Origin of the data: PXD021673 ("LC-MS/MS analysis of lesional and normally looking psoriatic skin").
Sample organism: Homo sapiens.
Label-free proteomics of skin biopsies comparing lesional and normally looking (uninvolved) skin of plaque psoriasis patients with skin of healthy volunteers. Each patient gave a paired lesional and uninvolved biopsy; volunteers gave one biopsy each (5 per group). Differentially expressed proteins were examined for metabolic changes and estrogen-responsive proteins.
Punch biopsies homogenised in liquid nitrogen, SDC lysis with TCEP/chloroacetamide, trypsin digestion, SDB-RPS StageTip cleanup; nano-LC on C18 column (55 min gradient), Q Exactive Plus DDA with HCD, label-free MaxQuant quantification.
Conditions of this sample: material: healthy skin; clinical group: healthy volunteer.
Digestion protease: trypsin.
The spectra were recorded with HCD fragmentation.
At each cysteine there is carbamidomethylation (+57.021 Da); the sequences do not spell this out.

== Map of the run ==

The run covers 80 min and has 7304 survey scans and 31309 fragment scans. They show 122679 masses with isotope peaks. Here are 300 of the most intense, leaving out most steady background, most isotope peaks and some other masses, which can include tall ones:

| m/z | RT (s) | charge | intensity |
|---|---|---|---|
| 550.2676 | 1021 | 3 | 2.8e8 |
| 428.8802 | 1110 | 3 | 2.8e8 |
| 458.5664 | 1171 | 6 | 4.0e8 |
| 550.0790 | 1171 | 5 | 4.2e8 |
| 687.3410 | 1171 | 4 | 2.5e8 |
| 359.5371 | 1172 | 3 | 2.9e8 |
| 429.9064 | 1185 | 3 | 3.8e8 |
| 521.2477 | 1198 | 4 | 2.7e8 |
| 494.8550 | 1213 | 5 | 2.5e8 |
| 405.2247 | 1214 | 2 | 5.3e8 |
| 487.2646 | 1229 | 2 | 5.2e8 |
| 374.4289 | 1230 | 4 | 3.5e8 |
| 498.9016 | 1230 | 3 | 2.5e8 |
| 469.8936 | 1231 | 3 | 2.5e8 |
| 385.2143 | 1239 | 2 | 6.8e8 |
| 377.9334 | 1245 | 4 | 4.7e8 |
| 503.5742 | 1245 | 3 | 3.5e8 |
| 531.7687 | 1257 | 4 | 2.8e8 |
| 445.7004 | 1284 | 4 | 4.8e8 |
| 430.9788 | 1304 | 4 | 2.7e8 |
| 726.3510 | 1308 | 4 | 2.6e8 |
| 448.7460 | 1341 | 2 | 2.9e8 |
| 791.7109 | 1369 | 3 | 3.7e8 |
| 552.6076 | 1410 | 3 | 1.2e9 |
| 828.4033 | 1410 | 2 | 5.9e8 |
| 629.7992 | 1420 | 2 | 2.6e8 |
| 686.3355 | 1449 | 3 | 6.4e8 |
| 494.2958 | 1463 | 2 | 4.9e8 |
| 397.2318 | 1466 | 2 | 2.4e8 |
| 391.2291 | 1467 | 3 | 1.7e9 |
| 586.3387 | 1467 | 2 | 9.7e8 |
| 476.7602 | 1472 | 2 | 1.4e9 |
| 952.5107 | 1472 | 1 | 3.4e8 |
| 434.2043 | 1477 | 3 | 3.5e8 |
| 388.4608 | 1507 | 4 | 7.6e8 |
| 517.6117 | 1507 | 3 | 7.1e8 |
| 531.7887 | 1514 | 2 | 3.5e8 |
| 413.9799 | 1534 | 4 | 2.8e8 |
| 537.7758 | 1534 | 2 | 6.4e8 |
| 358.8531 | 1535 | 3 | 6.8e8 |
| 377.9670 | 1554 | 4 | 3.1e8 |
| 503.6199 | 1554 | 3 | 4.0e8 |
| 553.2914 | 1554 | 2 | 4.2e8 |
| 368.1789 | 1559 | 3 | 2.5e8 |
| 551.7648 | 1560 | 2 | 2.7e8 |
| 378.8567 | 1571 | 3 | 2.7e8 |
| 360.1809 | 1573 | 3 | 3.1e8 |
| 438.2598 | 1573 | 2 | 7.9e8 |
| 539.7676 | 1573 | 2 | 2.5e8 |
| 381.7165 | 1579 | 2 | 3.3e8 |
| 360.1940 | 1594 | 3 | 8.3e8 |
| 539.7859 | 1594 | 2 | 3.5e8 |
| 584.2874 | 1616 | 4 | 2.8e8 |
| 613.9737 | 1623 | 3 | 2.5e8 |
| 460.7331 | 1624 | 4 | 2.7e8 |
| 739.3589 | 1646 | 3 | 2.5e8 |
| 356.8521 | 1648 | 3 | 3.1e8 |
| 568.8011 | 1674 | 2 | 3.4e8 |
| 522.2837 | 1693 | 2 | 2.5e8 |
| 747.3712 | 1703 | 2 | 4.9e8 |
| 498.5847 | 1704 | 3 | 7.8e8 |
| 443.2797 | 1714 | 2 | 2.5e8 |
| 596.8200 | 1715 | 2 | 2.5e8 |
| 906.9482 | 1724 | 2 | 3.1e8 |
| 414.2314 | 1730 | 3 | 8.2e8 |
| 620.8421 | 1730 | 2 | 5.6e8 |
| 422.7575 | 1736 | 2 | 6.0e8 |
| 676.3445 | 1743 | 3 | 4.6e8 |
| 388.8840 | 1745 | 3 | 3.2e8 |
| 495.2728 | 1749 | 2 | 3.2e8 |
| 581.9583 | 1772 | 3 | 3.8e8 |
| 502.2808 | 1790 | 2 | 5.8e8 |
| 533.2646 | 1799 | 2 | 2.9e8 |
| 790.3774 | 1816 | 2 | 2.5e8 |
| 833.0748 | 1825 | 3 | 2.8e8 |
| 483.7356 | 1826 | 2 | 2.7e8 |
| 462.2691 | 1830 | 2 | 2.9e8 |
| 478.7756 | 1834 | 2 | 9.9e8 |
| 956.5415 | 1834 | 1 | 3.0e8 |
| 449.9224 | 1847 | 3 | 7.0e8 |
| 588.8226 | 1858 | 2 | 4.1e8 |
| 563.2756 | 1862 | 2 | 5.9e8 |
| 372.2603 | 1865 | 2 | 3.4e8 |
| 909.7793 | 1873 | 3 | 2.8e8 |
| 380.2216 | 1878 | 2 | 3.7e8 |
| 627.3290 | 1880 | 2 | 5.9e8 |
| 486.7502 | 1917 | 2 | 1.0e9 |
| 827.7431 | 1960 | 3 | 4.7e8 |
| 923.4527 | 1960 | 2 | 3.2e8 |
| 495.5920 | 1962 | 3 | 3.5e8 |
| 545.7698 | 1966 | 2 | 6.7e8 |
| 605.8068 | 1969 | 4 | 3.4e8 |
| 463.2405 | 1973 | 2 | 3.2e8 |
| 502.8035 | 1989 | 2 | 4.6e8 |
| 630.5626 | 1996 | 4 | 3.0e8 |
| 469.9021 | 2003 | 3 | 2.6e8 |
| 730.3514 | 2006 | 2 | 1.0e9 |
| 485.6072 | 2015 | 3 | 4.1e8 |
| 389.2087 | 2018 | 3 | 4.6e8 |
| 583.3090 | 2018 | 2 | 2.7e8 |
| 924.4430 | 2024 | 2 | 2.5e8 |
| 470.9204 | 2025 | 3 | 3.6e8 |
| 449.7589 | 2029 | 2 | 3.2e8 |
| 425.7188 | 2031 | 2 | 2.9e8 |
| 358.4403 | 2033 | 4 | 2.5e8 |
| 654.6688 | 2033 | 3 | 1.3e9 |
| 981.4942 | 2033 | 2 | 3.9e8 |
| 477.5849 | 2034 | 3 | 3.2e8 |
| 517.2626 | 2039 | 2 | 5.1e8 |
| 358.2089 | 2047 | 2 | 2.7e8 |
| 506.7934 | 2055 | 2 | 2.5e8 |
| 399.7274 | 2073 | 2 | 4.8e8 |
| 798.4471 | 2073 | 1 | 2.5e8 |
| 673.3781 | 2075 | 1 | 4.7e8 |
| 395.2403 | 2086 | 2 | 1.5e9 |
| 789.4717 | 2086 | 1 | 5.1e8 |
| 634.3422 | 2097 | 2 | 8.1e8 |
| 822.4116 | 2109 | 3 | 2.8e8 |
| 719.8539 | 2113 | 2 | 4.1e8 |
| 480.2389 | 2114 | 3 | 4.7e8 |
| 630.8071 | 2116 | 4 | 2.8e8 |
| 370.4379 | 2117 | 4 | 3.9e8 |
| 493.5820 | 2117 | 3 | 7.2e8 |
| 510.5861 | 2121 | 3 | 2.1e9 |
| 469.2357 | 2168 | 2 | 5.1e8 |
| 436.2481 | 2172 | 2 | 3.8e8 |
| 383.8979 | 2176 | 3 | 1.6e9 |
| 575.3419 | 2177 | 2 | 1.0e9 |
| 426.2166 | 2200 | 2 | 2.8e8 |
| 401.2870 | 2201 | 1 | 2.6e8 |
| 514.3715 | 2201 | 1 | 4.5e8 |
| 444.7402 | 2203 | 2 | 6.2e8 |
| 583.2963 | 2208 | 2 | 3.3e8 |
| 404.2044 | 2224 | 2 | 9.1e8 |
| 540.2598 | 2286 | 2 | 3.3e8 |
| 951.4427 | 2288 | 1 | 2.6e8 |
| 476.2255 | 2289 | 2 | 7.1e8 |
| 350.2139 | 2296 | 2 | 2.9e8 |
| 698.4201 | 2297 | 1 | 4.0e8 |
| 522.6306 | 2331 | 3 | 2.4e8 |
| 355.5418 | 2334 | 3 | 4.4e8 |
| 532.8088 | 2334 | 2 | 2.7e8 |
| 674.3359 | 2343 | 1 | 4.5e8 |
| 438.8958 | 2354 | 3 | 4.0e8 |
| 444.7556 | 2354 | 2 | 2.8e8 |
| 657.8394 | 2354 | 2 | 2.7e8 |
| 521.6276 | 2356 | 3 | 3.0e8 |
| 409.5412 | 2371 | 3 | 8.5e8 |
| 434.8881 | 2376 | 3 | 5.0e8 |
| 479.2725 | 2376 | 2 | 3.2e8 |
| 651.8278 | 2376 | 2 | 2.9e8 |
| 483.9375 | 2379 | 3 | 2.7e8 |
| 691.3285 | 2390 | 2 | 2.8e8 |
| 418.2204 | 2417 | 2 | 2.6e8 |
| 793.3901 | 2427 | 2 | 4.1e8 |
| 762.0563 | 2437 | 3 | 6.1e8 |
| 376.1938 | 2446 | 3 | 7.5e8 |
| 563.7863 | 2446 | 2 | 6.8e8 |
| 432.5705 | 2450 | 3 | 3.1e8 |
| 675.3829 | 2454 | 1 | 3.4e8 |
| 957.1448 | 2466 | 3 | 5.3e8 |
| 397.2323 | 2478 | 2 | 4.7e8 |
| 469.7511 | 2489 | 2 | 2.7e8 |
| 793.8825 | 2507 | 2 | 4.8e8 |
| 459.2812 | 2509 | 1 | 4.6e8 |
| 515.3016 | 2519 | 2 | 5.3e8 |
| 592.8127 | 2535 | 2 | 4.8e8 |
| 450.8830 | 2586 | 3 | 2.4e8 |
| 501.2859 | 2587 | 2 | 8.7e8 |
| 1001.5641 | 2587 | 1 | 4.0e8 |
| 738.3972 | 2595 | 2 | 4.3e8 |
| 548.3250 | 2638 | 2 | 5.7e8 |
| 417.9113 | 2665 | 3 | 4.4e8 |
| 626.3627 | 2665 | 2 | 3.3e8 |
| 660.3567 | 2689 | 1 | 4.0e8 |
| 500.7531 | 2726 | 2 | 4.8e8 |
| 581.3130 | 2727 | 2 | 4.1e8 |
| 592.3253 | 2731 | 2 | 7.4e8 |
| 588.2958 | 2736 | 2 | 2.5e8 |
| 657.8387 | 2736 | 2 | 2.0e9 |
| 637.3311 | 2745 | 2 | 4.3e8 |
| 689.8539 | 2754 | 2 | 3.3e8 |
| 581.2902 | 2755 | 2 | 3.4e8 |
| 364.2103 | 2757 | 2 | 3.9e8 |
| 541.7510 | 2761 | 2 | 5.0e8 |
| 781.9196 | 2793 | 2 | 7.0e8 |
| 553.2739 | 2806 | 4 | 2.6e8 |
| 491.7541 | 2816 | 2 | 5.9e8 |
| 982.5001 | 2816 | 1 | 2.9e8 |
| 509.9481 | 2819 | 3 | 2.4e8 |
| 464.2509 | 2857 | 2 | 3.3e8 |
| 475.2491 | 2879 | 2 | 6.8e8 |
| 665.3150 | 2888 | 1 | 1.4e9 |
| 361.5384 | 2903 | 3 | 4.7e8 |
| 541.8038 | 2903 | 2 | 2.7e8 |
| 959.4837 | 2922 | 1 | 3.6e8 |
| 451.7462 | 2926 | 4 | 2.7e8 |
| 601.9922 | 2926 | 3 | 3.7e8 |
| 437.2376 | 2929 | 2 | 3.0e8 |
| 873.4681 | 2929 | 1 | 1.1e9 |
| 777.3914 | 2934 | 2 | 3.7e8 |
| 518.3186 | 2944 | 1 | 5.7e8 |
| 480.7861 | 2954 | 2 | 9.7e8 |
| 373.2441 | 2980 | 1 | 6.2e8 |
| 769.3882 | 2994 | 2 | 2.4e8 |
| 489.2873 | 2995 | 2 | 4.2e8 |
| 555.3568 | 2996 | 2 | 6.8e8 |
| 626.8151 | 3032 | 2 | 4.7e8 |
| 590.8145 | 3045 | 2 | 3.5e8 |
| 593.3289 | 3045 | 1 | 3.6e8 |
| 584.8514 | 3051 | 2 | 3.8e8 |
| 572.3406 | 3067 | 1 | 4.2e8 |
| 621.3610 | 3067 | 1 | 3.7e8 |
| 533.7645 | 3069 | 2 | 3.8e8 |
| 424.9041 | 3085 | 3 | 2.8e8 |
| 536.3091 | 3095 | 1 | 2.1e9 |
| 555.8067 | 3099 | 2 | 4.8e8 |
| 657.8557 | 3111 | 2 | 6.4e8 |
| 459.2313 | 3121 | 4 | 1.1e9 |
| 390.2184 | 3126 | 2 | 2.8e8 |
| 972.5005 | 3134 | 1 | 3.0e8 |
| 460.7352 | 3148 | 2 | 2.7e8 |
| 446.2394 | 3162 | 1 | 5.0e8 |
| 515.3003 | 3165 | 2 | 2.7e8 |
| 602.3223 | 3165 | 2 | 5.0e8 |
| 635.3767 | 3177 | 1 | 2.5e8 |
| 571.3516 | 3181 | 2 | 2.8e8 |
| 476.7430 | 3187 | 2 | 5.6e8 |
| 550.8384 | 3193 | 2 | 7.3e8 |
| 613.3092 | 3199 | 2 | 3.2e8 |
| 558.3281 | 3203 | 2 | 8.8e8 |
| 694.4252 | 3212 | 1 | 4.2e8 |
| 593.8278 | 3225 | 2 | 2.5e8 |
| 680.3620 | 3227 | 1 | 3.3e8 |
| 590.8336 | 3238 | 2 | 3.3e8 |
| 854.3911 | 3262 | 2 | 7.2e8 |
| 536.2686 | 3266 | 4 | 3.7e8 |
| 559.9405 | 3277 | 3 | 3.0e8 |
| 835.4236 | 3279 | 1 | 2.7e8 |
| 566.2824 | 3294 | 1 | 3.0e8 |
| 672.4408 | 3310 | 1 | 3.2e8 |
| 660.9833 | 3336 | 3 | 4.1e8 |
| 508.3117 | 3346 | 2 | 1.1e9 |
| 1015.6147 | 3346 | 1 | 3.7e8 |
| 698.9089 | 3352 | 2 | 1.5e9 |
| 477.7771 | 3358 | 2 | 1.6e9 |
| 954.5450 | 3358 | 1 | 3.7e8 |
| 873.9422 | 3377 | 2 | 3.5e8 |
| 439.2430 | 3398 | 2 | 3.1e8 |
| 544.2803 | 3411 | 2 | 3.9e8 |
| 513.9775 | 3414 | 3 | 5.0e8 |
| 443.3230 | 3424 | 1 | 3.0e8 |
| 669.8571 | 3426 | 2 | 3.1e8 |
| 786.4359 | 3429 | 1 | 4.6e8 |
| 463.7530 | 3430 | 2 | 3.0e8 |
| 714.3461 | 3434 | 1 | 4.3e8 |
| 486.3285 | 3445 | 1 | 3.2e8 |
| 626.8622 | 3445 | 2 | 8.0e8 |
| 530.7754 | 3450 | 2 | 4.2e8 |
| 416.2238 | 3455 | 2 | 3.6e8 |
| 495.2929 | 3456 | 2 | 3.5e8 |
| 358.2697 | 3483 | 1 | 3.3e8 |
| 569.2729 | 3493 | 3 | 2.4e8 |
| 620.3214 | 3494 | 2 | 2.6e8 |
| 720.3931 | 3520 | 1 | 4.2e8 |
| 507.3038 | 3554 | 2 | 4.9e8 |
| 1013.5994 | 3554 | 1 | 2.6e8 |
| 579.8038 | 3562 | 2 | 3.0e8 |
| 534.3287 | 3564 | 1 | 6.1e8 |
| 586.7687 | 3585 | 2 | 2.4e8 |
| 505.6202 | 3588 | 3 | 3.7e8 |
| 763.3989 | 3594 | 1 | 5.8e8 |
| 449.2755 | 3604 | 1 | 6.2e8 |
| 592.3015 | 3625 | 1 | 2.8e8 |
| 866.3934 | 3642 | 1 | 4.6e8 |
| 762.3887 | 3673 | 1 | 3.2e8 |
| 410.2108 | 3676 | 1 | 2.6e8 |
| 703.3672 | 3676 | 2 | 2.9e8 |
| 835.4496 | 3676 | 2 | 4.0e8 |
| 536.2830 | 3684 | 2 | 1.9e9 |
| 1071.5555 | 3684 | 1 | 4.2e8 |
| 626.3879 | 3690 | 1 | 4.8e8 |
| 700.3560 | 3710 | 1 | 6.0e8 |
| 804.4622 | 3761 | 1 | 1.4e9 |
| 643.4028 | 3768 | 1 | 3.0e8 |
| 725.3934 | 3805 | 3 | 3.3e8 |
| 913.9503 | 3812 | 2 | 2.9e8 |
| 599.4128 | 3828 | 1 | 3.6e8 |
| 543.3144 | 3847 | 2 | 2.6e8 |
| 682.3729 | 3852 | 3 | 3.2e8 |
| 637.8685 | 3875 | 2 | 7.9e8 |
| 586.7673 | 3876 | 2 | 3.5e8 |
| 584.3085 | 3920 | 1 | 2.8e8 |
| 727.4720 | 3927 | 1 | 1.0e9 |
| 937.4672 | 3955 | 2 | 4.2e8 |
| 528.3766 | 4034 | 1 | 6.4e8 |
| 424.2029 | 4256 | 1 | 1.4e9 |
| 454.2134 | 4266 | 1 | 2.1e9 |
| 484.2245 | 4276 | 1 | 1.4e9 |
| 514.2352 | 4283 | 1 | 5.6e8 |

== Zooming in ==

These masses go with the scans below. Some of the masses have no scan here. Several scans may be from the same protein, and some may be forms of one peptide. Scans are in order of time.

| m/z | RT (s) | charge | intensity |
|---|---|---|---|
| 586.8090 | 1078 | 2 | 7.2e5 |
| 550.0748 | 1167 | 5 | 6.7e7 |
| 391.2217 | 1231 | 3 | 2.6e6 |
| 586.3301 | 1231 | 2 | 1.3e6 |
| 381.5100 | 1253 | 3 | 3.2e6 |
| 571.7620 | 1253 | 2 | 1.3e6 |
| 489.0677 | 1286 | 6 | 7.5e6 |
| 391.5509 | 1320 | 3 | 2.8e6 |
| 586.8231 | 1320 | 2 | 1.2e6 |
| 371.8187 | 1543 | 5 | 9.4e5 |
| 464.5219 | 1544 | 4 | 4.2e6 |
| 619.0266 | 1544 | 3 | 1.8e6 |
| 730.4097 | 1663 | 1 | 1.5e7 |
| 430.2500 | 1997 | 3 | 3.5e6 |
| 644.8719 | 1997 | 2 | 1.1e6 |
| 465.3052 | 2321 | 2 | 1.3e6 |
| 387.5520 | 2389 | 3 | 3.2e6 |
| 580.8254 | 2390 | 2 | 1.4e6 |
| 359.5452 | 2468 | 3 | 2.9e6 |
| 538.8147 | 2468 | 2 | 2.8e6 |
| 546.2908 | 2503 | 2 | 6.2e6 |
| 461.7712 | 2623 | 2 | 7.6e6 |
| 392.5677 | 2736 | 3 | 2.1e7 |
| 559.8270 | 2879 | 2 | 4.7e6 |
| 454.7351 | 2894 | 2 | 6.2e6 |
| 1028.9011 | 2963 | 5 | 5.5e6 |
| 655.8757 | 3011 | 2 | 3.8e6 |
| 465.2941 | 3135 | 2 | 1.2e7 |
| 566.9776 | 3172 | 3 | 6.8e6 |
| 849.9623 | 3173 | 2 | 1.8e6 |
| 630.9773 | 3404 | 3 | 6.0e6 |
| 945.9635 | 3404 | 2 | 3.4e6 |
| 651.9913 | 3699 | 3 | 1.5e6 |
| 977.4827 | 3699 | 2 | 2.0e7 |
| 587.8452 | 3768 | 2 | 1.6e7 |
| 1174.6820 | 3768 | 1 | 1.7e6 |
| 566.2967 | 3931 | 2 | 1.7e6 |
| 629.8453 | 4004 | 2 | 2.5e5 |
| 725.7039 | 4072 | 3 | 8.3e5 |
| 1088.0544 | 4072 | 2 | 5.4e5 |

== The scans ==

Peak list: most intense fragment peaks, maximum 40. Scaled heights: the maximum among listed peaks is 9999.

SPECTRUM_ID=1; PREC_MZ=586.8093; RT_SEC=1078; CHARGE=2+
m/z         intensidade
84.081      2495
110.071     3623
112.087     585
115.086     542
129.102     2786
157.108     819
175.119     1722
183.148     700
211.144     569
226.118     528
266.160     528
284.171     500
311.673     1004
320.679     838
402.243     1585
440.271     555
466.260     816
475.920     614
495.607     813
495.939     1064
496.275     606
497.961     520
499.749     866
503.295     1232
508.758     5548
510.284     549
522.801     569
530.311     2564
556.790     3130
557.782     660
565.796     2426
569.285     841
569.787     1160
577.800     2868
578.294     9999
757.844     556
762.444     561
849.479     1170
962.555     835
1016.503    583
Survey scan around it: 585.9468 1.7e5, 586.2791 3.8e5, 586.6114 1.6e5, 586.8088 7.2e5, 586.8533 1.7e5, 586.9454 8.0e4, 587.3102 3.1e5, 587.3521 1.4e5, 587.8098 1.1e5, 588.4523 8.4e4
Explained peaks:
- 175.119: y1
- 402.243: y3
- 1016.503: y8
- 508.758: y8²⁺
- 499.749: b8²⁺
- 157.108: y1-H2O
- 577.800: p-H2O²⁺
- 578.294: p-NH3²⁺
- 112.087: imm R-NH3
Best candidate: REAEREVQR
Estimated confidence: 80%
From: Periplakin (PPL, O60437), if the peptide is right

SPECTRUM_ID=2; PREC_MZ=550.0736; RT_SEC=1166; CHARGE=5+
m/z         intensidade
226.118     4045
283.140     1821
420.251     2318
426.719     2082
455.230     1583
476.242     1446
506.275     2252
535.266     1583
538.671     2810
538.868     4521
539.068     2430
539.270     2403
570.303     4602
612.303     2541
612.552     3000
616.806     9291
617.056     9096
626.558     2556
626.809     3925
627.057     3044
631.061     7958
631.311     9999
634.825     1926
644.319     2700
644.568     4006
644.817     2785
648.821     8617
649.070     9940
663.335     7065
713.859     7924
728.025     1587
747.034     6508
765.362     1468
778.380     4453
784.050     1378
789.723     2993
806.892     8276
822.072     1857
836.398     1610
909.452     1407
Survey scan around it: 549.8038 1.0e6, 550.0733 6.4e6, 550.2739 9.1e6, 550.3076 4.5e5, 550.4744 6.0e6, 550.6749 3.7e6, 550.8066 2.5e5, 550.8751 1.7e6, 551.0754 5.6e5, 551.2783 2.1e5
Explained peaks: nothing assigned
Best candidate: none found

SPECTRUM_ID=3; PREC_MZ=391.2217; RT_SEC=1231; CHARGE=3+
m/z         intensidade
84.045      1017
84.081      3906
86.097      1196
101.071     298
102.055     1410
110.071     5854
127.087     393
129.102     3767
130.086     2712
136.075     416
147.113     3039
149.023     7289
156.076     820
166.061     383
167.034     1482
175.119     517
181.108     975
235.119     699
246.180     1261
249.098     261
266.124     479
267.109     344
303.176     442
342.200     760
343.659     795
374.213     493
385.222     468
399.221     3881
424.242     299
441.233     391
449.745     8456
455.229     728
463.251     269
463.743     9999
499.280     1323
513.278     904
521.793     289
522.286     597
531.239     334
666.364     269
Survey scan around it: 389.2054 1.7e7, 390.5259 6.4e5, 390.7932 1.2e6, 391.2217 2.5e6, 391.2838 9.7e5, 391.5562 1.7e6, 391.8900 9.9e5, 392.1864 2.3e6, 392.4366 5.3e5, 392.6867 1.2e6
Explained peaks:
- 147.113: y1
- 246.180: y2
- 342.200: b5²⁺
- 399.221: b6²⁺
- 463.743: b7²⁺
- 513.278: b8²⁺
- 129.102: y1-H2O
- 130.086: y1-NH3
- 424.242: b3-NH3
- 666.364: b5-NH3
- 455.229: b7-NH3²⁺
- 385.222: p-H2O³⁺
- 84.045: imm E-H2O
- 84.081: imm K-NH3
- 86.097: imm L/I
- 101.071: imm Q
- 102.055: imm E
Best candidate: RRQLENEVK
Estimated confidence: 95%
From: Periplakin (PPL, O60437)

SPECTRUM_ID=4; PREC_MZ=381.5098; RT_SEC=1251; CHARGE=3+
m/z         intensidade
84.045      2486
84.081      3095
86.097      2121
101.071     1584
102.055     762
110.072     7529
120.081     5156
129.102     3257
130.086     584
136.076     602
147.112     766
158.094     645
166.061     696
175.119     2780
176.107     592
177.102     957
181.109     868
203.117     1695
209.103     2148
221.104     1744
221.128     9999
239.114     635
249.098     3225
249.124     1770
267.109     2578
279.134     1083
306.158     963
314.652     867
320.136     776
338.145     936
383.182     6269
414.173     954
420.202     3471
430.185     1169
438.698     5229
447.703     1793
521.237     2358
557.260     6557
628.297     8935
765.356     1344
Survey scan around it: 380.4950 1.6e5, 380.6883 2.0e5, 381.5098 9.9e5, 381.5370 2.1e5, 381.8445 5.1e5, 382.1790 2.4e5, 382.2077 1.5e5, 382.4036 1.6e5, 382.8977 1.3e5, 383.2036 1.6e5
Explained peaks:
- 175.119: y1
- 306.158: y2
- 420.202: y3
- 557.260: y4
- 279.134: y4²⁺
- 628.297: y5
- 314.652: y5²⁺
- 765.356: y6
- 383.182: y6²⁺
- 447.703: y7²⁺
- 521.237: y8²⁺
- 249.124: b2
- 158.094: y1-NH3
- 438.698: y7-H2O²⁺
- 221.128: a2
- 181.109: internal-HA-CO
- 209.103: internal-HA
- 239.114: internal-EH-CO
- 249.098: internal-EH-H2O
- 267.109: internal-EH
- 320.136: internal-EHA-H2O
- 338.145: internal-EHA
- 414.173: internal-FEH
- 84.045: imm E-H2O
- 102.055: imm E
- 110.072: imm H
- 120.081: imm F
Best candidate: TFEHAHNMR
Estimated confidence: 99%
From: Elongation factor 2 (EEF2, P13639)

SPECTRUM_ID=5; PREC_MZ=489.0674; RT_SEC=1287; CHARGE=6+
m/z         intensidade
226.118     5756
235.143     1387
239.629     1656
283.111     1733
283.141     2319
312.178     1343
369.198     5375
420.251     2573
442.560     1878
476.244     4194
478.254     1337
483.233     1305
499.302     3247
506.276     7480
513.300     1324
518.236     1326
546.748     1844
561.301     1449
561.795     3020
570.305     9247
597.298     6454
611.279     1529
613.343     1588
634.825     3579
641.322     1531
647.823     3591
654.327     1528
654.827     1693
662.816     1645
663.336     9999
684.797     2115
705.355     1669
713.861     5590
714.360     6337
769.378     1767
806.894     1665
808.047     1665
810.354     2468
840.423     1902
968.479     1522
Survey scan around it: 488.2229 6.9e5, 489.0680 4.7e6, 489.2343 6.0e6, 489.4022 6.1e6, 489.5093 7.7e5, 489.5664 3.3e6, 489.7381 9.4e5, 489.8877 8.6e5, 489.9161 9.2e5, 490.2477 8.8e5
Explained peaks: nothing assigned
Best candidate: no confident match

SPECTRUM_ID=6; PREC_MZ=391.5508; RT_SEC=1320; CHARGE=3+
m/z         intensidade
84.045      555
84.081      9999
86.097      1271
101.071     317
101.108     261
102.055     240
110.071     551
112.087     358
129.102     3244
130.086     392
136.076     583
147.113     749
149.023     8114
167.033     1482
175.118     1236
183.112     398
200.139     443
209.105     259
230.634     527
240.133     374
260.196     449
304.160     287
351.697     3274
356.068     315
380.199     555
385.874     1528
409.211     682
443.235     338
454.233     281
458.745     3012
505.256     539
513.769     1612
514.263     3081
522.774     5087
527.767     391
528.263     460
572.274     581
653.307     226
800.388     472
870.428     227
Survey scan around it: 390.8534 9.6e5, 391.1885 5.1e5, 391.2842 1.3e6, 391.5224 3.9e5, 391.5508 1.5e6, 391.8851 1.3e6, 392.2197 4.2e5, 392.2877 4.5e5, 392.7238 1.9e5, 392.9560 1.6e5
Explained peaks:
- 175.118: y1
- 304.160: y2
- 230.634: y3²⁺
- 351.697: y5²⁺
- 409.211: y6²⁺
- 458.745: y7²⁺
- 522.774: y8²⁺
- 443.235: y3-NH3
- 572.274: y4-NH3
- 800.388: y6-NH3
- 513.769: y8-H2O²⁺
- 514.263: y8-NH3²⁺
- 240.133: b2-NH3
- 454.233: b4-NH3
- 101.108: a1
- 385.874: p-NH3³⁺
- 84.045: imm E-H2O
- 84.081: imm K-NH3
- 86.097: imm L/I
- 101.071: imm Q
- 102.055: imm E
- 112.087: imm R-NH3
Best candidate: KQVDLERER
Estimated confidence: 99%
From: Periplakin (PPL, O60437)

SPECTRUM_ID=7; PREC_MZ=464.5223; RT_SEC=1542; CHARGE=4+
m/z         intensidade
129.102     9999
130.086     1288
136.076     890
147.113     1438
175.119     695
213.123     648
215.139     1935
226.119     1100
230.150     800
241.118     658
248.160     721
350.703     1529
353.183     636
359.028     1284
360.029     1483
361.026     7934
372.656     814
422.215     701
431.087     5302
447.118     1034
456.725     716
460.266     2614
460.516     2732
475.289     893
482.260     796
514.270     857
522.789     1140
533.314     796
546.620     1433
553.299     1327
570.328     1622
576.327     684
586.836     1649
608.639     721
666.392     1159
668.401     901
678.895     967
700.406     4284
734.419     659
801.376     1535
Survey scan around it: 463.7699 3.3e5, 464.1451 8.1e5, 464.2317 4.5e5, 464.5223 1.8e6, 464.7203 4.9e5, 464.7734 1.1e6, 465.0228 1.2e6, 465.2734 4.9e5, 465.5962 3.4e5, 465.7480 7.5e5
Explained peaks:
- 147.113: y1
- 248.160: y2
- 475.289: y4
- 700.406: y6
- 350.703: y6²⁺
- 522.789: y9²⁺
- 586.836: y10²⁺
- 678.895: y12²⁺
- 533.314: y14³⁺
- 576.327: y15³⁺
- 570.328: b5
- 129.102: y1-H2O
- 130.086: y1-NH3
- 514.270: y9-NH3²⁺
- 734.419: y13-NH3²⁺
- 241.118: b2-NH3
- 482.260: b4-NH3
- 553.299: b5-NH3
- 230.150: a2
- 460.266: p-NH3⁴⁺
- 460.516: p-NH3⁴⁺ M+1
Best candidate: KEIQALKDTKPQVQTK
Estimated confidence: 99%
From: Periplakin (PPL, O60437)

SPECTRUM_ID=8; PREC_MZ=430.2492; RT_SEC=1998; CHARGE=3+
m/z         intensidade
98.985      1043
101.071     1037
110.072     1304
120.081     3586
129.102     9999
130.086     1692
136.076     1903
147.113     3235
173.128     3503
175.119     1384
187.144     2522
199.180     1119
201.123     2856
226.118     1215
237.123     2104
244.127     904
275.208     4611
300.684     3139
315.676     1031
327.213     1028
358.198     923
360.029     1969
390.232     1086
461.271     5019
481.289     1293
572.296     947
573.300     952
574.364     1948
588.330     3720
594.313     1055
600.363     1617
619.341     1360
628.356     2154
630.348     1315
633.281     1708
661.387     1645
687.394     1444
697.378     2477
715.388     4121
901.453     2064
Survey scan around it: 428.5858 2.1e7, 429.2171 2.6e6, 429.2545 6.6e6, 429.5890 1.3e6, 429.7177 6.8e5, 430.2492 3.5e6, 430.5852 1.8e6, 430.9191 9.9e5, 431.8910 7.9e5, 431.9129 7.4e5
Explained peaks:
- 147.113: y1
- 275.208: y2
- 390.232: y3
- 461.271: y4
- 661.387: y6
- 588.330: y11²⁺
- 327.213: b3
- 481.289: b5
- 628.356: b6
- 715.388: b7
- 358.198: b7²⁺
- 129.102: y1-H2O
- 130.086: y1-NH3
- 697.378: b7-H2O
- 600.363: a6
- 687.394: a7
- 173.128: internal-SI-CO
- 201.123: internal-SI
- 244.127: internal-DK
- 573.300: internal-PGFSIA
- 120.081: imm F
Best candidate: LGRPGFSIADKK
Estimated confidence: 99%
From: Large ribosomal subunit protein uL5 (RPL11, P62913)

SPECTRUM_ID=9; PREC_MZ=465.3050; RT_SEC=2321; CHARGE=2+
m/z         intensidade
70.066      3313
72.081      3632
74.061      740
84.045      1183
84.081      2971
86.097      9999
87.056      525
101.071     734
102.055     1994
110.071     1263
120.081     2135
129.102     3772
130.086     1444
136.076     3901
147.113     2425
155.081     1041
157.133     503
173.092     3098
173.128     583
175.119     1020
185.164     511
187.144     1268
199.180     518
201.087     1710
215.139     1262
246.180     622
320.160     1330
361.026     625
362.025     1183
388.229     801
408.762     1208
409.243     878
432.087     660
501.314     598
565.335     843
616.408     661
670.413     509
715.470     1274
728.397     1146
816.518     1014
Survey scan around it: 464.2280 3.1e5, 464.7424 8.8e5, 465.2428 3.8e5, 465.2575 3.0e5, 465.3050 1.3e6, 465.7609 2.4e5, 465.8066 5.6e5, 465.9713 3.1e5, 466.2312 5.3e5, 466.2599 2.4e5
Explained peaks:
- 147.113: y1
- 616.408: y5
- 715.470: y6
- 816.518: y7
- 408.762: y7²⁺
- 215.139: b2
- 670.413: b6
- 129.102: y1-H2O
- 130.086: y1-NH3
- 187.144: a2
- 72.081: imm V
- 74.061: imm T
- 84.045: imm E-H2O
- 84.081: imm K-NH3
- 86.097: imm L/I
- 102.055: imm E
Best candidate: ITVKEVLK
Estimated confidence: 99%
From: Periplakin (PPL, O60437)

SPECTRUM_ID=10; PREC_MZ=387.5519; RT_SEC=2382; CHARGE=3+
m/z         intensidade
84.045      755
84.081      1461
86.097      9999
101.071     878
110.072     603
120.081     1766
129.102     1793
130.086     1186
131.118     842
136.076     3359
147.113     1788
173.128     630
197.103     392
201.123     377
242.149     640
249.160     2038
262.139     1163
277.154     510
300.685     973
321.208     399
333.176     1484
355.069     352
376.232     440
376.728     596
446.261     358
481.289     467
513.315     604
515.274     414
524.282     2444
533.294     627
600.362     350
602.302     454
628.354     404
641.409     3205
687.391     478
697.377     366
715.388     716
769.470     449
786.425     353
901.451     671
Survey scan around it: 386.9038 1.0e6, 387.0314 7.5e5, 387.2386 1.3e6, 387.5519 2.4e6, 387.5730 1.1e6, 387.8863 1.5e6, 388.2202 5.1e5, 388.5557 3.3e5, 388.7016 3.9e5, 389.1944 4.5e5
Compared with scan 8, this peptide measures about 128.09 Da lighter. Shared peaks include that scan's b5, b6, b7 and y1. Moved by the same mass, divided by the ion's charge: scan 8's y3 to 262.139 (y2 here), y4 to 333.176 (y3 here), y6 to 533.294 (y5 here), y11²⁺ to 524.282 (y10²⁺ here).
Explained peaks:
- 147.113: y1
- 262.139: y2
- 333.176: y3
- 446.261: y4
- 533.294: y5
- 524.282: y10²⁺
- 481.289: b5
- 628.354: b6
- 715.388: b7
- 129.102: y1-H2O
- 130.086: y1-NH3
- 697.377: b7-H2O
- 600.362: a6
- 687.391: a7
- 173.128: internal-SI-CO
- 201.123: internal-SI
- 84.081: imm K-NH3
- 86.097: imm L/I
- 120.081: imm F
Best candidate: LGRPGFSIADK
Estimated confidence: 99%
From: Large ribosomal subunit protein uL5 (RPL11, P62913)

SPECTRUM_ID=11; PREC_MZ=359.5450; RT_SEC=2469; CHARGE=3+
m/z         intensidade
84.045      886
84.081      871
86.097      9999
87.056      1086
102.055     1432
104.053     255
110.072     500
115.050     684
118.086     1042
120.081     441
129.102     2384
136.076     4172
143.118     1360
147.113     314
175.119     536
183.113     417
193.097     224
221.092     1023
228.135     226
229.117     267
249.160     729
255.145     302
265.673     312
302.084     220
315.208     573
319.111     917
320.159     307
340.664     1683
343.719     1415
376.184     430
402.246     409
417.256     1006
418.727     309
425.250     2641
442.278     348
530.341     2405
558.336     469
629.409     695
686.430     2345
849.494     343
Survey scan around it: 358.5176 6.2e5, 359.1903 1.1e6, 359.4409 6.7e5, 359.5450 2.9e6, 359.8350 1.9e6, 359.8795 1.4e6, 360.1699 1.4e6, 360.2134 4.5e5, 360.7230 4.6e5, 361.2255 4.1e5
Explained peaks:
- 147.113: y1
- 417.256: y3
- 530.341: y4
- 265.673: y4²⁺
- 629.409: y5
- 315.208: y5²⁺
- 686.430: y6
- 343.719: y6²⁺
- 849.494: y7
- 425.250: y7²⁺
- 115.050: b2
- 228.135: b3
- 129.102: y1-H2O
- 87.056: a2
- 193.097: internal-YG-CO
- 221.092: internal-YG
- 320.159: internal-YGV
- 84.081: imm K-NH3
- 86.097: imm L/I
- 136.076: imm Y
Best candidate: GGIYGVLNRK
Estimated confidence: 99%
From: Elongation factor 2 (EEF2, P13639)

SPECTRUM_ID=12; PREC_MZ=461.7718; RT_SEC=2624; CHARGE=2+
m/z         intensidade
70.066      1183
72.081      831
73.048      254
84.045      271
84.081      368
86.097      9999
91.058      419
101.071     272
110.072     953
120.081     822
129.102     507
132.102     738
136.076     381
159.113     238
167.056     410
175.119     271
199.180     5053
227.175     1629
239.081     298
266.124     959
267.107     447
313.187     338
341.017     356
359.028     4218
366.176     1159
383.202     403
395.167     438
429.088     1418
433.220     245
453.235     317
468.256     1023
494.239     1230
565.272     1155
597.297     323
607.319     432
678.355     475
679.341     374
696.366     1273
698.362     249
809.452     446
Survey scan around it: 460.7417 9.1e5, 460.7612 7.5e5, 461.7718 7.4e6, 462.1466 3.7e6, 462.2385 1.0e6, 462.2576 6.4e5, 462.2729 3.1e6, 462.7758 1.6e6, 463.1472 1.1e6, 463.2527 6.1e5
Explained peaks:
- 132.102: y1
- 468.256: y4
- 597.297: y5
- 696.366: y6
- 809.452: y7
- 227.175: b2
- 313.187: y3-H2O
- 678.355: y6-H2O
- 679.341: y6-NH3
- 199.180: a2
- 266.124: internal-HQ
- 267.107: internal-EH
- 366.176: internal-VEH
- 395.167: internal-EHQ
- 72.081: imm V
- 84.045: imm E-H2O
- 86.097: imm L/I
- 101.071: imm Q
- 110.072: imm H
Best candidate: LLVEHQAI
Estimated confidence: 99%
From: Medium-chain specific acyl-CoA dehydrogenase, mitochondrial (ACADM, P11310)

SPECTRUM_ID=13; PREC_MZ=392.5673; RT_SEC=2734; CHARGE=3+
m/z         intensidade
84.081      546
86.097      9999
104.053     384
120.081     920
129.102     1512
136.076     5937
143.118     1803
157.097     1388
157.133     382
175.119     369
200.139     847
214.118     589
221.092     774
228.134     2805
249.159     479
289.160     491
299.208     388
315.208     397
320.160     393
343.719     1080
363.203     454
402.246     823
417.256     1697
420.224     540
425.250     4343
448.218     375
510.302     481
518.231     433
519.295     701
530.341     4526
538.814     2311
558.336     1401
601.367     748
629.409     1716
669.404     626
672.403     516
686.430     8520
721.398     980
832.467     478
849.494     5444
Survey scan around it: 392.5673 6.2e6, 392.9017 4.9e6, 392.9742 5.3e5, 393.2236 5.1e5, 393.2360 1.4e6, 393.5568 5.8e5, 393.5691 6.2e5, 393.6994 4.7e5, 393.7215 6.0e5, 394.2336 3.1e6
Against scan 11, the neutral mass is about 99.07 Da heavier. Shared peaks include scan 11's y3, y4, y5, y5²⁺, y6, y6²⁺, y7 and y7²⁺. Shifted by that mass: scan 11's b2 to 214.118 (b3 here).
Explained peaks:
- 417.256: y3
- 530.341: y4
- 629.409: y5
- 315.208: y5²⁺
- 686.430: y6
- 343.719: y6²⁺
- 849.494: y7
- 425.250: y7²⁺
- 510.302: y9²⁺
- 538.814: y10²⁺
- 157.097: b2
- 214.118: b3
- 669.404: y6-NH3
- 832.467: y7-NH3
- 129.102: a2
- 200.139: internal-LN-CO
- 221.092: internal-YG
- 228.134: internal-LN
- 320.160: internal-YGV
- 84.081: imm K-NH3
- 86.097: imm L/I
- 136.076: imm Y
Best candidate: VGGIYGVLNRK
Estimated confidence: 99%
From: Elongation factor 2 (EEF2, P13639)

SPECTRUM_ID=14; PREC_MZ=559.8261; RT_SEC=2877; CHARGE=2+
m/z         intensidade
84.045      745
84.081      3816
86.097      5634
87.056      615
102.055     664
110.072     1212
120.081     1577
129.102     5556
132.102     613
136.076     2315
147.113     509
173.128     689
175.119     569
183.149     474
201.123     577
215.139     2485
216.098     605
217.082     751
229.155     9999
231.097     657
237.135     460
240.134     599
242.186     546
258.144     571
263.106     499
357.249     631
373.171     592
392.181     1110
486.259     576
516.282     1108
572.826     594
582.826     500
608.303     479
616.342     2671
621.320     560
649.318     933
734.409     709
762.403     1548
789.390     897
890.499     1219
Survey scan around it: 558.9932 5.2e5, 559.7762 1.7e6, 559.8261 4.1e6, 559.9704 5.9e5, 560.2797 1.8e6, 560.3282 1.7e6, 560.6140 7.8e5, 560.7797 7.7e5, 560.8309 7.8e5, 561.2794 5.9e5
Explained peaks:
- 132.102: y1
- 229.155: y2
- 357.249: y3
- 258.144: b2
- 373.171: b3
- 486.259: b4
- 649.318: b5
- 762.403: b6
- 890.499: b7
- 240.134: b2-H2O
- 621.320: a5
- 734.409: a6
- 242.186: internal-LK
- 392.181: internal-DLY
- 84.045: imm E-H2O
- 84.081: imm K-NH3
- 86.097: imm L/I
- 102.055: imm E
- 136.076: imm Y
Best candidate: KEDLYLKPI
Estimated confidence: 99%
From: Elongation factor 2 (EEF2, P13639)

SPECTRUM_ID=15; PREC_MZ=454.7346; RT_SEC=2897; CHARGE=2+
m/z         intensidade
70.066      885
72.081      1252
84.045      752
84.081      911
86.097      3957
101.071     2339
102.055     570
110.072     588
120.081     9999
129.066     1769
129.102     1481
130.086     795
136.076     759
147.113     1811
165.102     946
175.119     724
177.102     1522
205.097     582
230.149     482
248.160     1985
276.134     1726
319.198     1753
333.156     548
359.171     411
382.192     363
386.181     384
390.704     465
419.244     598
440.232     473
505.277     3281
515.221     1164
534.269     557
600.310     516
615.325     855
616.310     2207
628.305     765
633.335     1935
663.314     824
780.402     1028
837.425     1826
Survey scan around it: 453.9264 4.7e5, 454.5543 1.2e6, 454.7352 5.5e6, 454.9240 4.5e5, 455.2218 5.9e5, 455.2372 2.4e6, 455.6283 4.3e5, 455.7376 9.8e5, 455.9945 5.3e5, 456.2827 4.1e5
Explained peaks:
- 147.113: y1
- 248.160: y2
- 319.198: y3
- 505.277: y4
- 633.335: y5
- 780.402: y6
- 390.704: y6²⁺
- 837.425: y7
- 129.066: b2
- 276.134: b3
- 129.102: y1-H2O
- 130.086: y1-NH3
- 230.149: y2-H2O
- 615.325: y5-H2O
- 616.310: y5-NH3
- 382.192: y6-NH3²⁺
- 386.181: b4-H2O
- 101.071: a2
- 177.102: internal-GF-CO
- 205.097: internal-GF
- 333.156: internal-GFQ
- 359.171: internal-WAT
- 84.045: imm Q-NH3
- 84.081: imm K-NH3
- 120.081: imm F
Best candidate: AGFQWATK
Estimated confidence: 99%
From: Elongation factor 2 (EEF2, P13639)

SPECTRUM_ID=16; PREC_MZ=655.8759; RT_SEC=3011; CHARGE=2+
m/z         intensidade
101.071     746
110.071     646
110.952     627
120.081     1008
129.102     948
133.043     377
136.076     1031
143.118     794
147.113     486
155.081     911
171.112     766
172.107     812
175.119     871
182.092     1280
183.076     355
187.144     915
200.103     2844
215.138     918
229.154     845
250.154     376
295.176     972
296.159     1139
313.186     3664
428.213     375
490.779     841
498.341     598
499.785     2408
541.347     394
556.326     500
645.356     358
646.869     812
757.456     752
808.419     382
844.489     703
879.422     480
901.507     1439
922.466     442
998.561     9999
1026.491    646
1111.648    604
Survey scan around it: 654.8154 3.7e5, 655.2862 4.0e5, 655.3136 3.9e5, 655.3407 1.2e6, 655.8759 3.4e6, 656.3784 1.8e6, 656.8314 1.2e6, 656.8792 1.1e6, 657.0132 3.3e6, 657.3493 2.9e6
Explained peaks:
- 175.119: y1
- 498.341: y4
- 757.456: y7
- 844.489: y8
- 901.507: y9
- 998.561: y10
- 499.785: y10²⁺
- 1111.648: y11
- 556.326: y11²⁺
- 200.103: b2
- 313.186: b3
- 490.779: y10-H2O²⁺
- 182.092: b2-H2O
- 183.076: b2-NH3
- 295.176: b3-H2O
- 296.159: b3-NH3
- 101.071: a1
- 172.107: a2
- 646.869: p-H2O²⁺
- 155.081: internal-PG
Best candidate: QALPGSGTTPLLR
Estimated confidence: 99%
From: Periplakin (PPL, O60437)

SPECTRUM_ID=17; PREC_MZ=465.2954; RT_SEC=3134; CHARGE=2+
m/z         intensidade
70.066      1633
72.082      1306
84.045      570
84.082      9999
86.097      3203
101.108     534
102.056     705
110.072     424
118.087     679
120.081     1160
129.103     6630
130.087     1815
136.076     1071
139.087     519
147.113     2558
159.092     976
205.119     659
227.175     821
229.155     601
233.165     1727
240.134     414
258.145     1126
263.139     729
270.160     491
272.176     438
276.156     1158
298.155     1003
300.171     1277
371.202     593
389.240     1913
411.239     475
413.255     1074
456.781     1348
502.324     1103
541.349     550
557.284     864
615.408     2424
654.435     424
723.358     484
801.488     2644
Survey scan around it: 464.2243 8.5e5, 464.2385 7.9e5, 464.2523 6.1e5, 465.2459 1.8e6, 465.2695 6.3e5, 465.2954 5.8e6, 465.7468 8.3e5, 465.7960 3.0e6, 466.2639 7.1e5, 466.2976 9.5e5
Explained peaks:
- 147.113: y1
- 276.156: y2
- 389.240: y3
- 502.324: y4
- 801.488: y7
- 300.171: b3
- 541.349: b5
- 654.435: b6
- 129.103: y1-H2O
- 130.087: y1-NH3
- 258.145: y2-H2O
- 411.239: b4-NH3
- 101.108: a1
- 272.176: a3
- 456.781: p-NH3²⁺
- 413.255: internal-GNKL
- 84.045: imm E-H2O
- 84.082: imm K-NH3
- 86.097: imm L/I
- 102.056: imm E
Best candidate: KGNKLLEK
Estimated confidence: 90%
From: Ribosomal RNA processing protein 1 homolog B (RRP1B, Q14684)

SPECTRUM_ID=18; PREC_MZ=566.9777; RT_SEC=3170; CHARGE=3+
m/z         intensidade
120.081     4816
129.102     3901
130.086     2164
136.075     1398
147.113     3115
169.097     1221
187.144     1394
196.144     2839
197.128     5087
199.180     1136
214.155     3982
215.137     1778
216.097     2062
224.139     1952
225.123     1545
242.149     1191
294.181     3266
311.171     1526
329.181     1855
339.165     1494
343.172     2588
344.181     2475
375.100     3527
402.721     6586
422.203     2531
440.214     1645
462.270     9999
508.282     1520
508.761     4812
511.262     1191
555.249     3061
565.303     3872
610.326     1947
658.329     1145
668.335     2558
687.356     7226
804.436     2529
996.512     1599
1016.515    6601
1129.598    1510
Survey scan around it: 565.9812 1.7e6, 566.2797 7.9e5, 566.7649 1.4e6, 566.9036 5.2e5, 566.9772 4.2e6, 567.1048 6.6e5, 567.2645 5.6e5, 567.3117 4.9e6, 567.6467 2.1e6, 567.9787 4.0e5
Explained peaks:
- 147.113: y1
- 294.181: y2
- 462.270: y4
- 804.436: y7
- 402.721: y7²⁺
- 1016.515: y9
- 508.761: y9²⁺
- 1129.598: y10
- 565.303: y10²⁺
- 242.149: b2
- 129.102: y1-H2O
- 130.086: y1-NH3
- 224.139: b2-H2O
- 225.123: b2-NH3
- 339.165: b3-NH3
- 440.214: b4-NH3
- 610.326: b11-H2O²⁺
- 214.155: a2
- 169.097: internal-PA
- 187.144: internal-TI-CO
- 197.128: internal-TI-H2O
- 215.137: internal-TI
- 216.097: internal-NT
- 311.171: internal-LNT-H2O
- 329.181: internal-LNT
- 343.172: internal-DAR
- 555.249: internal-PDARD
- 120.081: imm F
Best candidate: QLNTILPDARDPAFK
Estimated confidence: 99%
From: Lysosome-associated membrane glycoprotein 1 (LAMP1, P11279)

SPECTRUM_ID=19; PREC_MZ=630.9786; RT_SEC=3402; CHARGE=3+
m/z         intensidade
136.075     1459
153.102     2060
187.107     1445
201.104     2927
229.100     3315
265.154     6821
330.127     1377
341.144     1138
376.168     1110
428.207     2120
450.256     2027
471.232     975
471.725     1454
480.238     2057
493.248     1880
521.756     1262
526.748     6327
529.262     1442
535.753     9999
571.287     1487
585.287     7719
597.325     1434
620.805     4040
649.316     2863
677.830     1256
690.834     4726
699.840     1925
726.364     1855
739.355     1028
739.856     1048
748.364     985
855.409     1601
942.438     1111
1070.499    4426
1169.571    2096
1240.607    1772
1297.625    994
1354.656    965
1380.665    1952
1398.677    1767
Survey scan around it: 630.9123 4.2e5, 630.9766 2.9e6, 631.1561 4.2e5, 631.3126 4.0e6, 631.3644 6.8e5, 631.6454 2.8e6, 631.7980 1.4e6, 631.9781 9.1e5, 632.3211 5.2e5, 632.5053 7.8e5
Explained peaks:
- 265.154: y2
- 493.248: y4
- 450.256: b4
- 597.325: b5
- 726.364: b6
- 855.409: b7
- 428.207: b7²⁺
- 942.438: b8
- 471.725: b8²⁺
- 1070.499: b9
- 535.753: b9²⁺
- 1169.571: b10
- 585.287: b10²⁺
- 1240.607: b11
- 620.805: b11²⁺
- 1297.625: b12
- 649.316: b12²⁺
- 1398.677: b13
- 699.840: b13²⁺
- 748.364: b14²⁺
- 526.748: b9-H2O²⁺
- 1380.665: b13-H2O
- 690.834: b13-H2O²⁺
- 739.355: b14-H2O²⁺
- 739.856: b14-NH3²⁺
- 201.104: internal-PM-CO
- 229.100: internal-PM
- 376.168: internal-PMF
Best candidate: RGHVFEESQVAGTPMFV
Estimated confidence: 99%
From: Elongation factor 2 (EEF2, P13639)

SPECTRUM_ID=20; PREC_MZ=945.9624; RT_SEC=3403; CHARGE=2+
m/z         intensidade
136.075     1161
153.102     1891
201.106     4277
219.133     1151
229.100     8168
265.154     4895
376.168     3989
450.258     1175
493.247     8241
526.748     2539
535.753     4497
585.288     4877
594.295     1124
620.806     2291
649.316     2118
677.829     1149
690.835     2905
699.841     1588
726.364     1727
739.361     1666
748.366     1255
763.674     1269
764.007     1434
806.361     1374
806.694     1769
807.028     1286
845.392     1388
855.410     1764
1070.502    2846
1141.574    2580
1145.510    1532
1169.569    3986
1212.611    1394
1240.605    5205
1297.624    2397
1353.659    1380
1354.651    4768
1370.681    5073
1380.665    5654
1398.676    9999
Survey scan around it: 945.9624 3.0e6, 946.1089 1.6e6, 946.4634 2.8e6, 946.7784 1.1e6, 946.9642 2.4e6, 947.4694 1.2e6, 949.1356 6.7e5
Same neutral mass as scan 19, at another charge and at about the same time. The peaks in common include scan 19's b11²⁺, b12, b12²⁺, b13, b13²⁺, b14²⁺, y2 and y4.
Explained peaks:
- 265.154: y2
- 493.247: y4
- 594.295: y5
- 450.258: b4
- 726.364: b6
- 855.410: b7
- 1070.502: b9
- 535.753: b9²⁺
- 1169.569: b10
- 585.288: b10²⁺
- 1240.605: b11
- 620.806: b11²⁺
- 1297.624: b12
- 649.316: b12²⁺
- 1398.676: b13
- 699.841: b13²⁺
- 748.366: b14²⁺
- 526.748: b9-H2O²⁺
- 1380.665: b13-H2O
- 690.835: b13-H2O²⁺
- 739.361: b14-H2O²⁺
- 1141.574: a10
- 1212.611: a11
- 1370.681: a13
- 201.106: internal-PM-CO
- 229.100: internal-PM
- 376.168: internal-PMF
Best candidate: RGHVFEESQVAGTPMFV
Estimated confidence: 99%
From: Elongation factor 2 (EEF2, P13639)

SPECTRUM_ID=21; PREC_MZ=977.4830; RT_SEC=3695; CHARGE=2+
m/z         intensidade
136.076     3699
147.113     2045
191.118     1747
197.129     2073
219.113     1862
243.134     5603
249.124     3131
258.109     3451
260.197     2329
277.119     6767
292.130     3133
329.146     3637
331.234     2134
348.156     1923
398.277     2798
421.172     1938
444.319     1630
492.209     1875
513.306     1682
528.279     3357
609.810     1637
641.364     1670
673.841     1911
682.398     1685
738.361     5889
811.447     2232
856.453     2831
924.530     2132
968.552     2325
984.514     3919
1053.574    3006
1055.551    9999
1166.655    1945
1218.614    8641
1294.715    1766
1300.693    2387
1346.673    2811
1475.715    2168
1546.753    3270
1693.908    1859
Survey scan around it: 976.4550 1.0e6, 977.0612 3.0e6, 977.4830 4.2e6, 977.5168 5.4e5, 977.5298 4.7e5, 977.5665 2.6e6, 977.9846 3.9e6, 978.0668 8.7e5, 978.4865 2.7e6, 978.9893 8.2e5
Explained peaks:
- 398.277: b4
- 513.306: b5
- 641.364: b6
- 856.453: b8
- 984.514: b9
- 1055.551: b10
- 528.279: b10²⁺
- 1218.614: b11
- 609.810: b11²⁺
- 1346.673: b12
- 673.841: b12²⁺
- 1475.715: b13
- 738.361: b13²⁺
- 1546.753: b14
- 243.134: y2-H2O
- 191.118: internal-AF-CO
- 219.113: internal-AF
- 249.124: internal-FE-CO
- 258.109: internal-QE
- 277.119: internal-FE
- 292.130: internal-YQ
- 329.146: internal-QEA
- 348.156: internal-EAF
- 421.172: internal-YQE
- 492.209: internal-AYQE
- 136.076: imm Y
Best candidate: KGIVDQSQQAYQEAFEI
Estimated confidence: 99%
From: 14-3-3 protein zeta/delta (YWHAZ, P63104)

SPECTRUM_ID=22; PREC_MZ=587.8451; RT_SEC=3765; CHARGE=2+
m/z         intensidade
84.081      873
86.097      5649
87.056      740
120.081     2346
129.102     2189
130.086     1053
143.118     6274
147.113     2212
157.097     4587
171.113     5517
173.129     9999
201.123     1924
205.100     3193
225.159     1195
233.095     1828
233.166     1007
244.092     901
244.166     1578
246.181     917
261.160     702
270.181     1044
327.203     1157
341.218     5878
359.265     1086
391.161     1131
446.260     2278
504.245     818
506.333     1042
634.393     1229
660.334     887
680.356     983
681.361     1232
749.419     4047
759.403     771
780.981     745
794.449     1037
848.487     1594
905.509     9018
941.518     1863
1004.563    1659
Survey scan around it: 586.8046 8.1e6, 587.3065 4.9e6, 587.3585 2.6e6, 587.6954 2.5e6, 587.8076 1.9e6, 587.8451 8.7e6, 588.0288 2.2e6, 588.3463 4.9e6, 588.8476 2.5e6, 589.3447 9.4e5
Explained peaks:
- 147.113: y1
- 246.181: y2
- 359.265: y3
- 506.333: y4
- 634.393: y5
- 749.419: y6
- 848.487: y7
- 905.509: y8
- 171.113: b2
- 270.181: b3
- 327.203: b4
- 129.102: y1-H2O
- 130.086: y1-NH3
- 143.118: a2
- 157.097: internal-VG
- 233.166: internal-FL-CO
- 244.092: internal-DQ
- 261.160: internal-FL
- 391.161: internal-DQF
- 504.245: internal-DQFL
- 84.081: imm K-NH3
- 86.097: imm L/I
- 120.081: imm F
Best candidate: GLVGVDQFLVK
Estimated confidence: 99%
From: Elongation factor 2 (EEF2, P13639)

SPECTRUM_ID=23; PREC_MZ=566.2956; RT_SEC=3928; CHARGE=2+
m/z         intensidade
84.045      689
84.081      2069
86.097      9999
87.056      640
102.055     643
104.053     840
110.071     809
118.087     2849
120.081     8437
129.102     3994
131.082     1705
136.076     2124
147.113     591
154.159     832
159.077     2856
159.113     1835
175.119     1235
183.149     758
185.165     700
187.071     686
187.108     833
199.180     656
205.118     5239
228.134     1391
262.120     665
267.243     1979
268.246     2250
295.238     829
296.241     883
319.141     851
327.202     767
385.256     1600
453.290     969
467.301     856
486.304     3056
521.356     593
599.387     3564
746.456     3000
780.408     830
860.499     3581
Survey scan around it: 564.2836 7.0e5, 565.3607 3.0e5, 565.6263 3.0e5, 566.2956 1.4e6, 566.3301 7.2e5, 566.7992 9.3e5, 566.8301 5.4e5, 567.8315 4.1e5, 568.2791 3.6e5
Explained peaks:
- 118.087: y1
- 205.118: y2
- 780.408: b7
- 187.108: y2-H2O
- 319.141: internal-FNG
- 84.081: imm K-NH3
- 86.097: imm L/I
- 87.056: imm N
- 120.081: imm F
- 136.076: imm Y
Best candidate: YKGIFNGFSV
Estimated confidence: 60%
From: Solute carrier family 25 member 3 (SLC25A3, Q00325), if the peptide is right

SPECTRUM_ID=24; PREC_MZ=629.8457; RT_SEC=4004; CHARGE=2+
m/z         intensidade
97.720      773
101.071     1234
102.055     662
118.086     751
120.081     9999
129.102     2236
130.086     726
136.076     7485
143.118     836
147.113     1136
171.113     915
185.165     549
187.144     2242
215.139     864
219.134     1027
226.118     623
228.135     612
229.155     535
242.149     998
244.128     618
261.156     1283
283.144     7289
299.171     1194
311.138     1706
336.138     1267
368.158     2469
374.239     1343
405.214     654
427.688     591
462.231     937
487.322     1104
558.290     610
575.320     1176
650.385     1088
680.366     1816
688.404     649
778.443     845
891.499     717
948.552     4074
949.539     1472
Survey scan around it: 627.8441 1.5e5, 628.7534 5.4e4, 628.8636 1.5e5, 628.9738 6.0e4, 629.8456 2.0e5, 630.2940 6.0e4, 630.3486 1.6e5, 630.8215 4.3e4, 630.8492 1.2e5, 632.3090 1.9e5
Explained peaks:
- 147.113: y1
- 261.156: y2
- 374.239: y3
- 487.322: y4
- 650.385: y5
- 778.443: y6
- 948.552: y8
- 311.138: b2
- 368.158: b3
- 129.102: y1-H2O
- 130.086: y1-NH3
- 244.128: y2-NH3
- 283.144: a2
- 143.118: internal-GL-CO
- 171.113: internal-GL
- 228.135: internal-LN
- 242.149: internal-LQ
- 299.171: internal-GLQ
- 405.214: internal-LQY
- 462.231: internal-YGLQ
- 101.071: imm Q
- 120.081: imm F
- 136.076: imm Y
Best candidate: FYGLQYILNK
Estimated confidence: 99%
From: Nicotinamide phosphoribosyltransferase (NAMPT, P43490)

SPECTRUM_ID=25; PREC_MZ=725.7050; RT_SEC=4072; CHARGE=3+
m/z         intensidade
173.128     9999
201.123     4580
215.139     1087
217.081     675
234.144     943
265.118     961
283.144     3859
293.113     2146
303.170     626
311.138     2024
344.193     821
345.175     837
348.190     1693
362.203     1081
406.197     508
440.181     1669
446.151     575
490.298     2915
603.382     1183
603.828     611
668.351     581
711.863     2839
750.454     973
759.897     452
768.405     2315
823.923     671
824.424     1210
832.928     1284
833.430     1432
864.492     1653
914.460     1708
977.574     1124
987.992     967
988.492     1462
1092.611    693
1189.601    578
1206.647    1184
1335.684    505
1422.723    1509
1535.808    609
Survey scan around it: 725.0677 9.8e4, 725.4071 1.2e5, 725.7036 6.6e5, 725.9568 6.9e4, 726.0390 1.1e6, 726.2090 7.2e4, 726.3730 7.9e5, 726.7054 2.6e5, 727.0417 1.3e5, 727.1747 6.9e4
Explained peaks:
- 234.144: y2
- 362.203: y3
- 490.298: y4
- 603.382: y5
- 750.454: y6
- 864.492: y7
- 977.574: y8
- 1092.611: y9
- 1206.647: y10
- 603.828: y10²⁺
- 1335.684: y11
- 668.351: y11²⁺
- 1422.723: y12
- 711.863: y12²⁺
- 1535.808: y13
- 768.405: y13²⁺
- 832.928: y14²⁺
- 914.460: y15²⁺
- 987.992: y16²⁺
- 201.123: b2
- 348.190: b3
- 344.193: y3-H2O
- 345.175: y3-NH3
- 759.897: y13-NH3²⁺
- 823.923: y14-H2O²⁺
- 173.128: a2
- 217.081: internal-SE
- 265.118: internal-YE-CO
- 283.144: internal-FY-CO
- 293.113: internal-YE
- 311.138: internal-FY
- 406.197: internal-YEL
- 440.181: internal-FYE
- 446.151: internal-SEND
- 824.424: y14-H2O²⁺ M+1
- 833.430: y14²⁺ M+1
- 988.492: y16²⁺ M+1
Best candidate: SLFYELSENDLNFIKQSK
Estimated confidence: 99%
From: Elongation factor 2 (EEF2, P13639)

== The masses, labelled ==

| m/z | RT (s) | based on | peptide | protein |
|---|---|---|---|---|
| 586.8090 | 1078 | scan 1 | REAEREVQR (uncertain) | PPL, if the peptide is right |
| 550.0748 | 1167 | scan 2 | no label | - |
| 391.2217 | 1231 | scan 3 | RRQLENEVK | PPL |
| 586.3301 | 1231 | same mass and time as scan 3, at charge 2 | RRQLENEVK | PPL |
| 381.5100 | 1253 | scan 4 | TFEHAHNMR | EEF2 |
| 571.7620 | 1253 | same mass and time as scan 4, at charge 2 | TFEHAHNMR | EEF2 |
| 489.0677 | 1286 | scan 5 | no label | - |
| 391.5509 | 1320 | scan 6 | KQVDLERER | PPL |
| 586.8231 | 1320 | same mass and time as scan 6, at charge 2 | KQVDLERER | PPL |
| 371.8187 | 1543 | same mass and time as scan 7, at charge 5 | KEIQALKDTKPQVQTK | PPL |
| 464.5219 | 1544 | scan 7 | KEIQALKDTKPQVQTK | PPL |
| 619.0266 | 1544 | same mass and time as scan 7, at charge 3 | KEIQALKDTKPQVQTK | PPL |
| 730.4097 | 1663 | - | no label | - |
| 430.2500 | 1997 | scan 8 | LGRPGFSIADKK | RPL11 |
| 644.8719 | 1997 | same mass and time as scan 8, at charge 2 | LGRPGFSIADKK | RPL11 |
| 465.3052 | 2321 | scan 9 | ITVKEVLK | PPL |
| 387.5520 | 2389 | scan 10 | LGRPGFSIADK | RPL11 |
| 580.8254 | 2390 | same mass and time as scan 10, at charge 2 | LGRPGFSIADK | RPL11 |
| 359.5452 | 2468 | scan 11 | GGIYGVLNRK | EEF2 |
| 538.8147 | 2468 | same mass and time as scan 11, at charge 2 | GGIYGVLNRK | EEF2 |
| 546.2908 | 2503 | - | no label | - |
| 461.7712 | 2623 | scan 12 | LLVEHQAI | ACADM |
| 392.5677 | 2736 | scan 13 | VGGIYGVLNRK | EEF2 |
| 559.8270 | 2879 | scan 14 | KEDLYLKPI | EEF2 |
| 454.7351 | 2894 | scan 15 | AGFQWATK | EEF2 |
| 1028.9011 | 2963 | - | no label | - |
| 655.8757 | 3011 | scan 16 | QALPGSGTTPLLR | PPL |
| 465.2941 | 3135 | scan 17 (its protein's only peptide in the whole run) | KGNKLLEK | RRP1B (rests on one peptide) |
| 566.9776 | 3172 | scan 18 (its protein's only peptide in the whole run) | QLNTILPDARDPAFK | LAMP1 (rests on one peptide) |
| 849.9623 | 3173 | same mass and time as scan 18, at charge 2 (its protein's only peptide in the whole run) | QLNTILPDARDPAFK | LAMP1 (rests on one peptide) |
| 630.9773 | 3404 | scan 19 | RGHVFEESQVAGTPMFV | EEF2 |
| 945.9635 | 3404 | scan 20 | RGHVFEESQVAGTPMFV | EEF2 |
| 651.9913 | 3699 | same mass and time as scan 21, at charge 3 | KGIVDQSQQAYQEAFEI | YWHAZ |
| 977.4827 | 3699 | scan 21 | KGIVDQSQQAYQEAFEI | YWHAZ |
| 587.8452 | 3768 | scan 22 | GLVGVDQFLVK | EEF2 |
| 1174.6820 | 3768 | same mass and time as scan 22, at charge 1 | GLVGVDQFLVK | EEF2 |
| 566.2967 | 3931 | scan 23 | YKGIFNGFSV (uncertain) | SLC25A3, if the peptide is right |
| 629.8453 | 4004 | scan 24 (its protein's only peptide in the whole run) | FYGLQYILNK | NAMPT (rests on one peptide) |
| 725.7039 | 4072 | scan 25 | SLFYELSENDLNFIKQSK | EEF2 |
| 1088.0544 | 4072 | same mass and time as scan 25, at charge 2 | SLFYELSENDLNFIKQSK | EEF2 |

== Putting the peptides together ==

- Scans 3, 6, 7, 9 and 16: 5 peptides of Periplakin (PPL, O60437). These scans cover residues 575-587, 906-914, 1112-1119, 1274-1289 and 1321-1329 of its 1756 residues. Scan 1 may belong here too.
- Scans 4, 11, 13, 14, 15, 19, 20, 22 and 25: 8 peptides of Elongation factor 2 (EEF2, P13639). These scans cover residues 76-93, 439-447, 471-481, 487-495, 681-688 and 756-783 of its 858 residues.
- Scans 8 and 10: 2 peptides of Large ribosomal subunit protein uL5 (RPL11, P62913). These scans cover residues 134-145 of its 178 residues.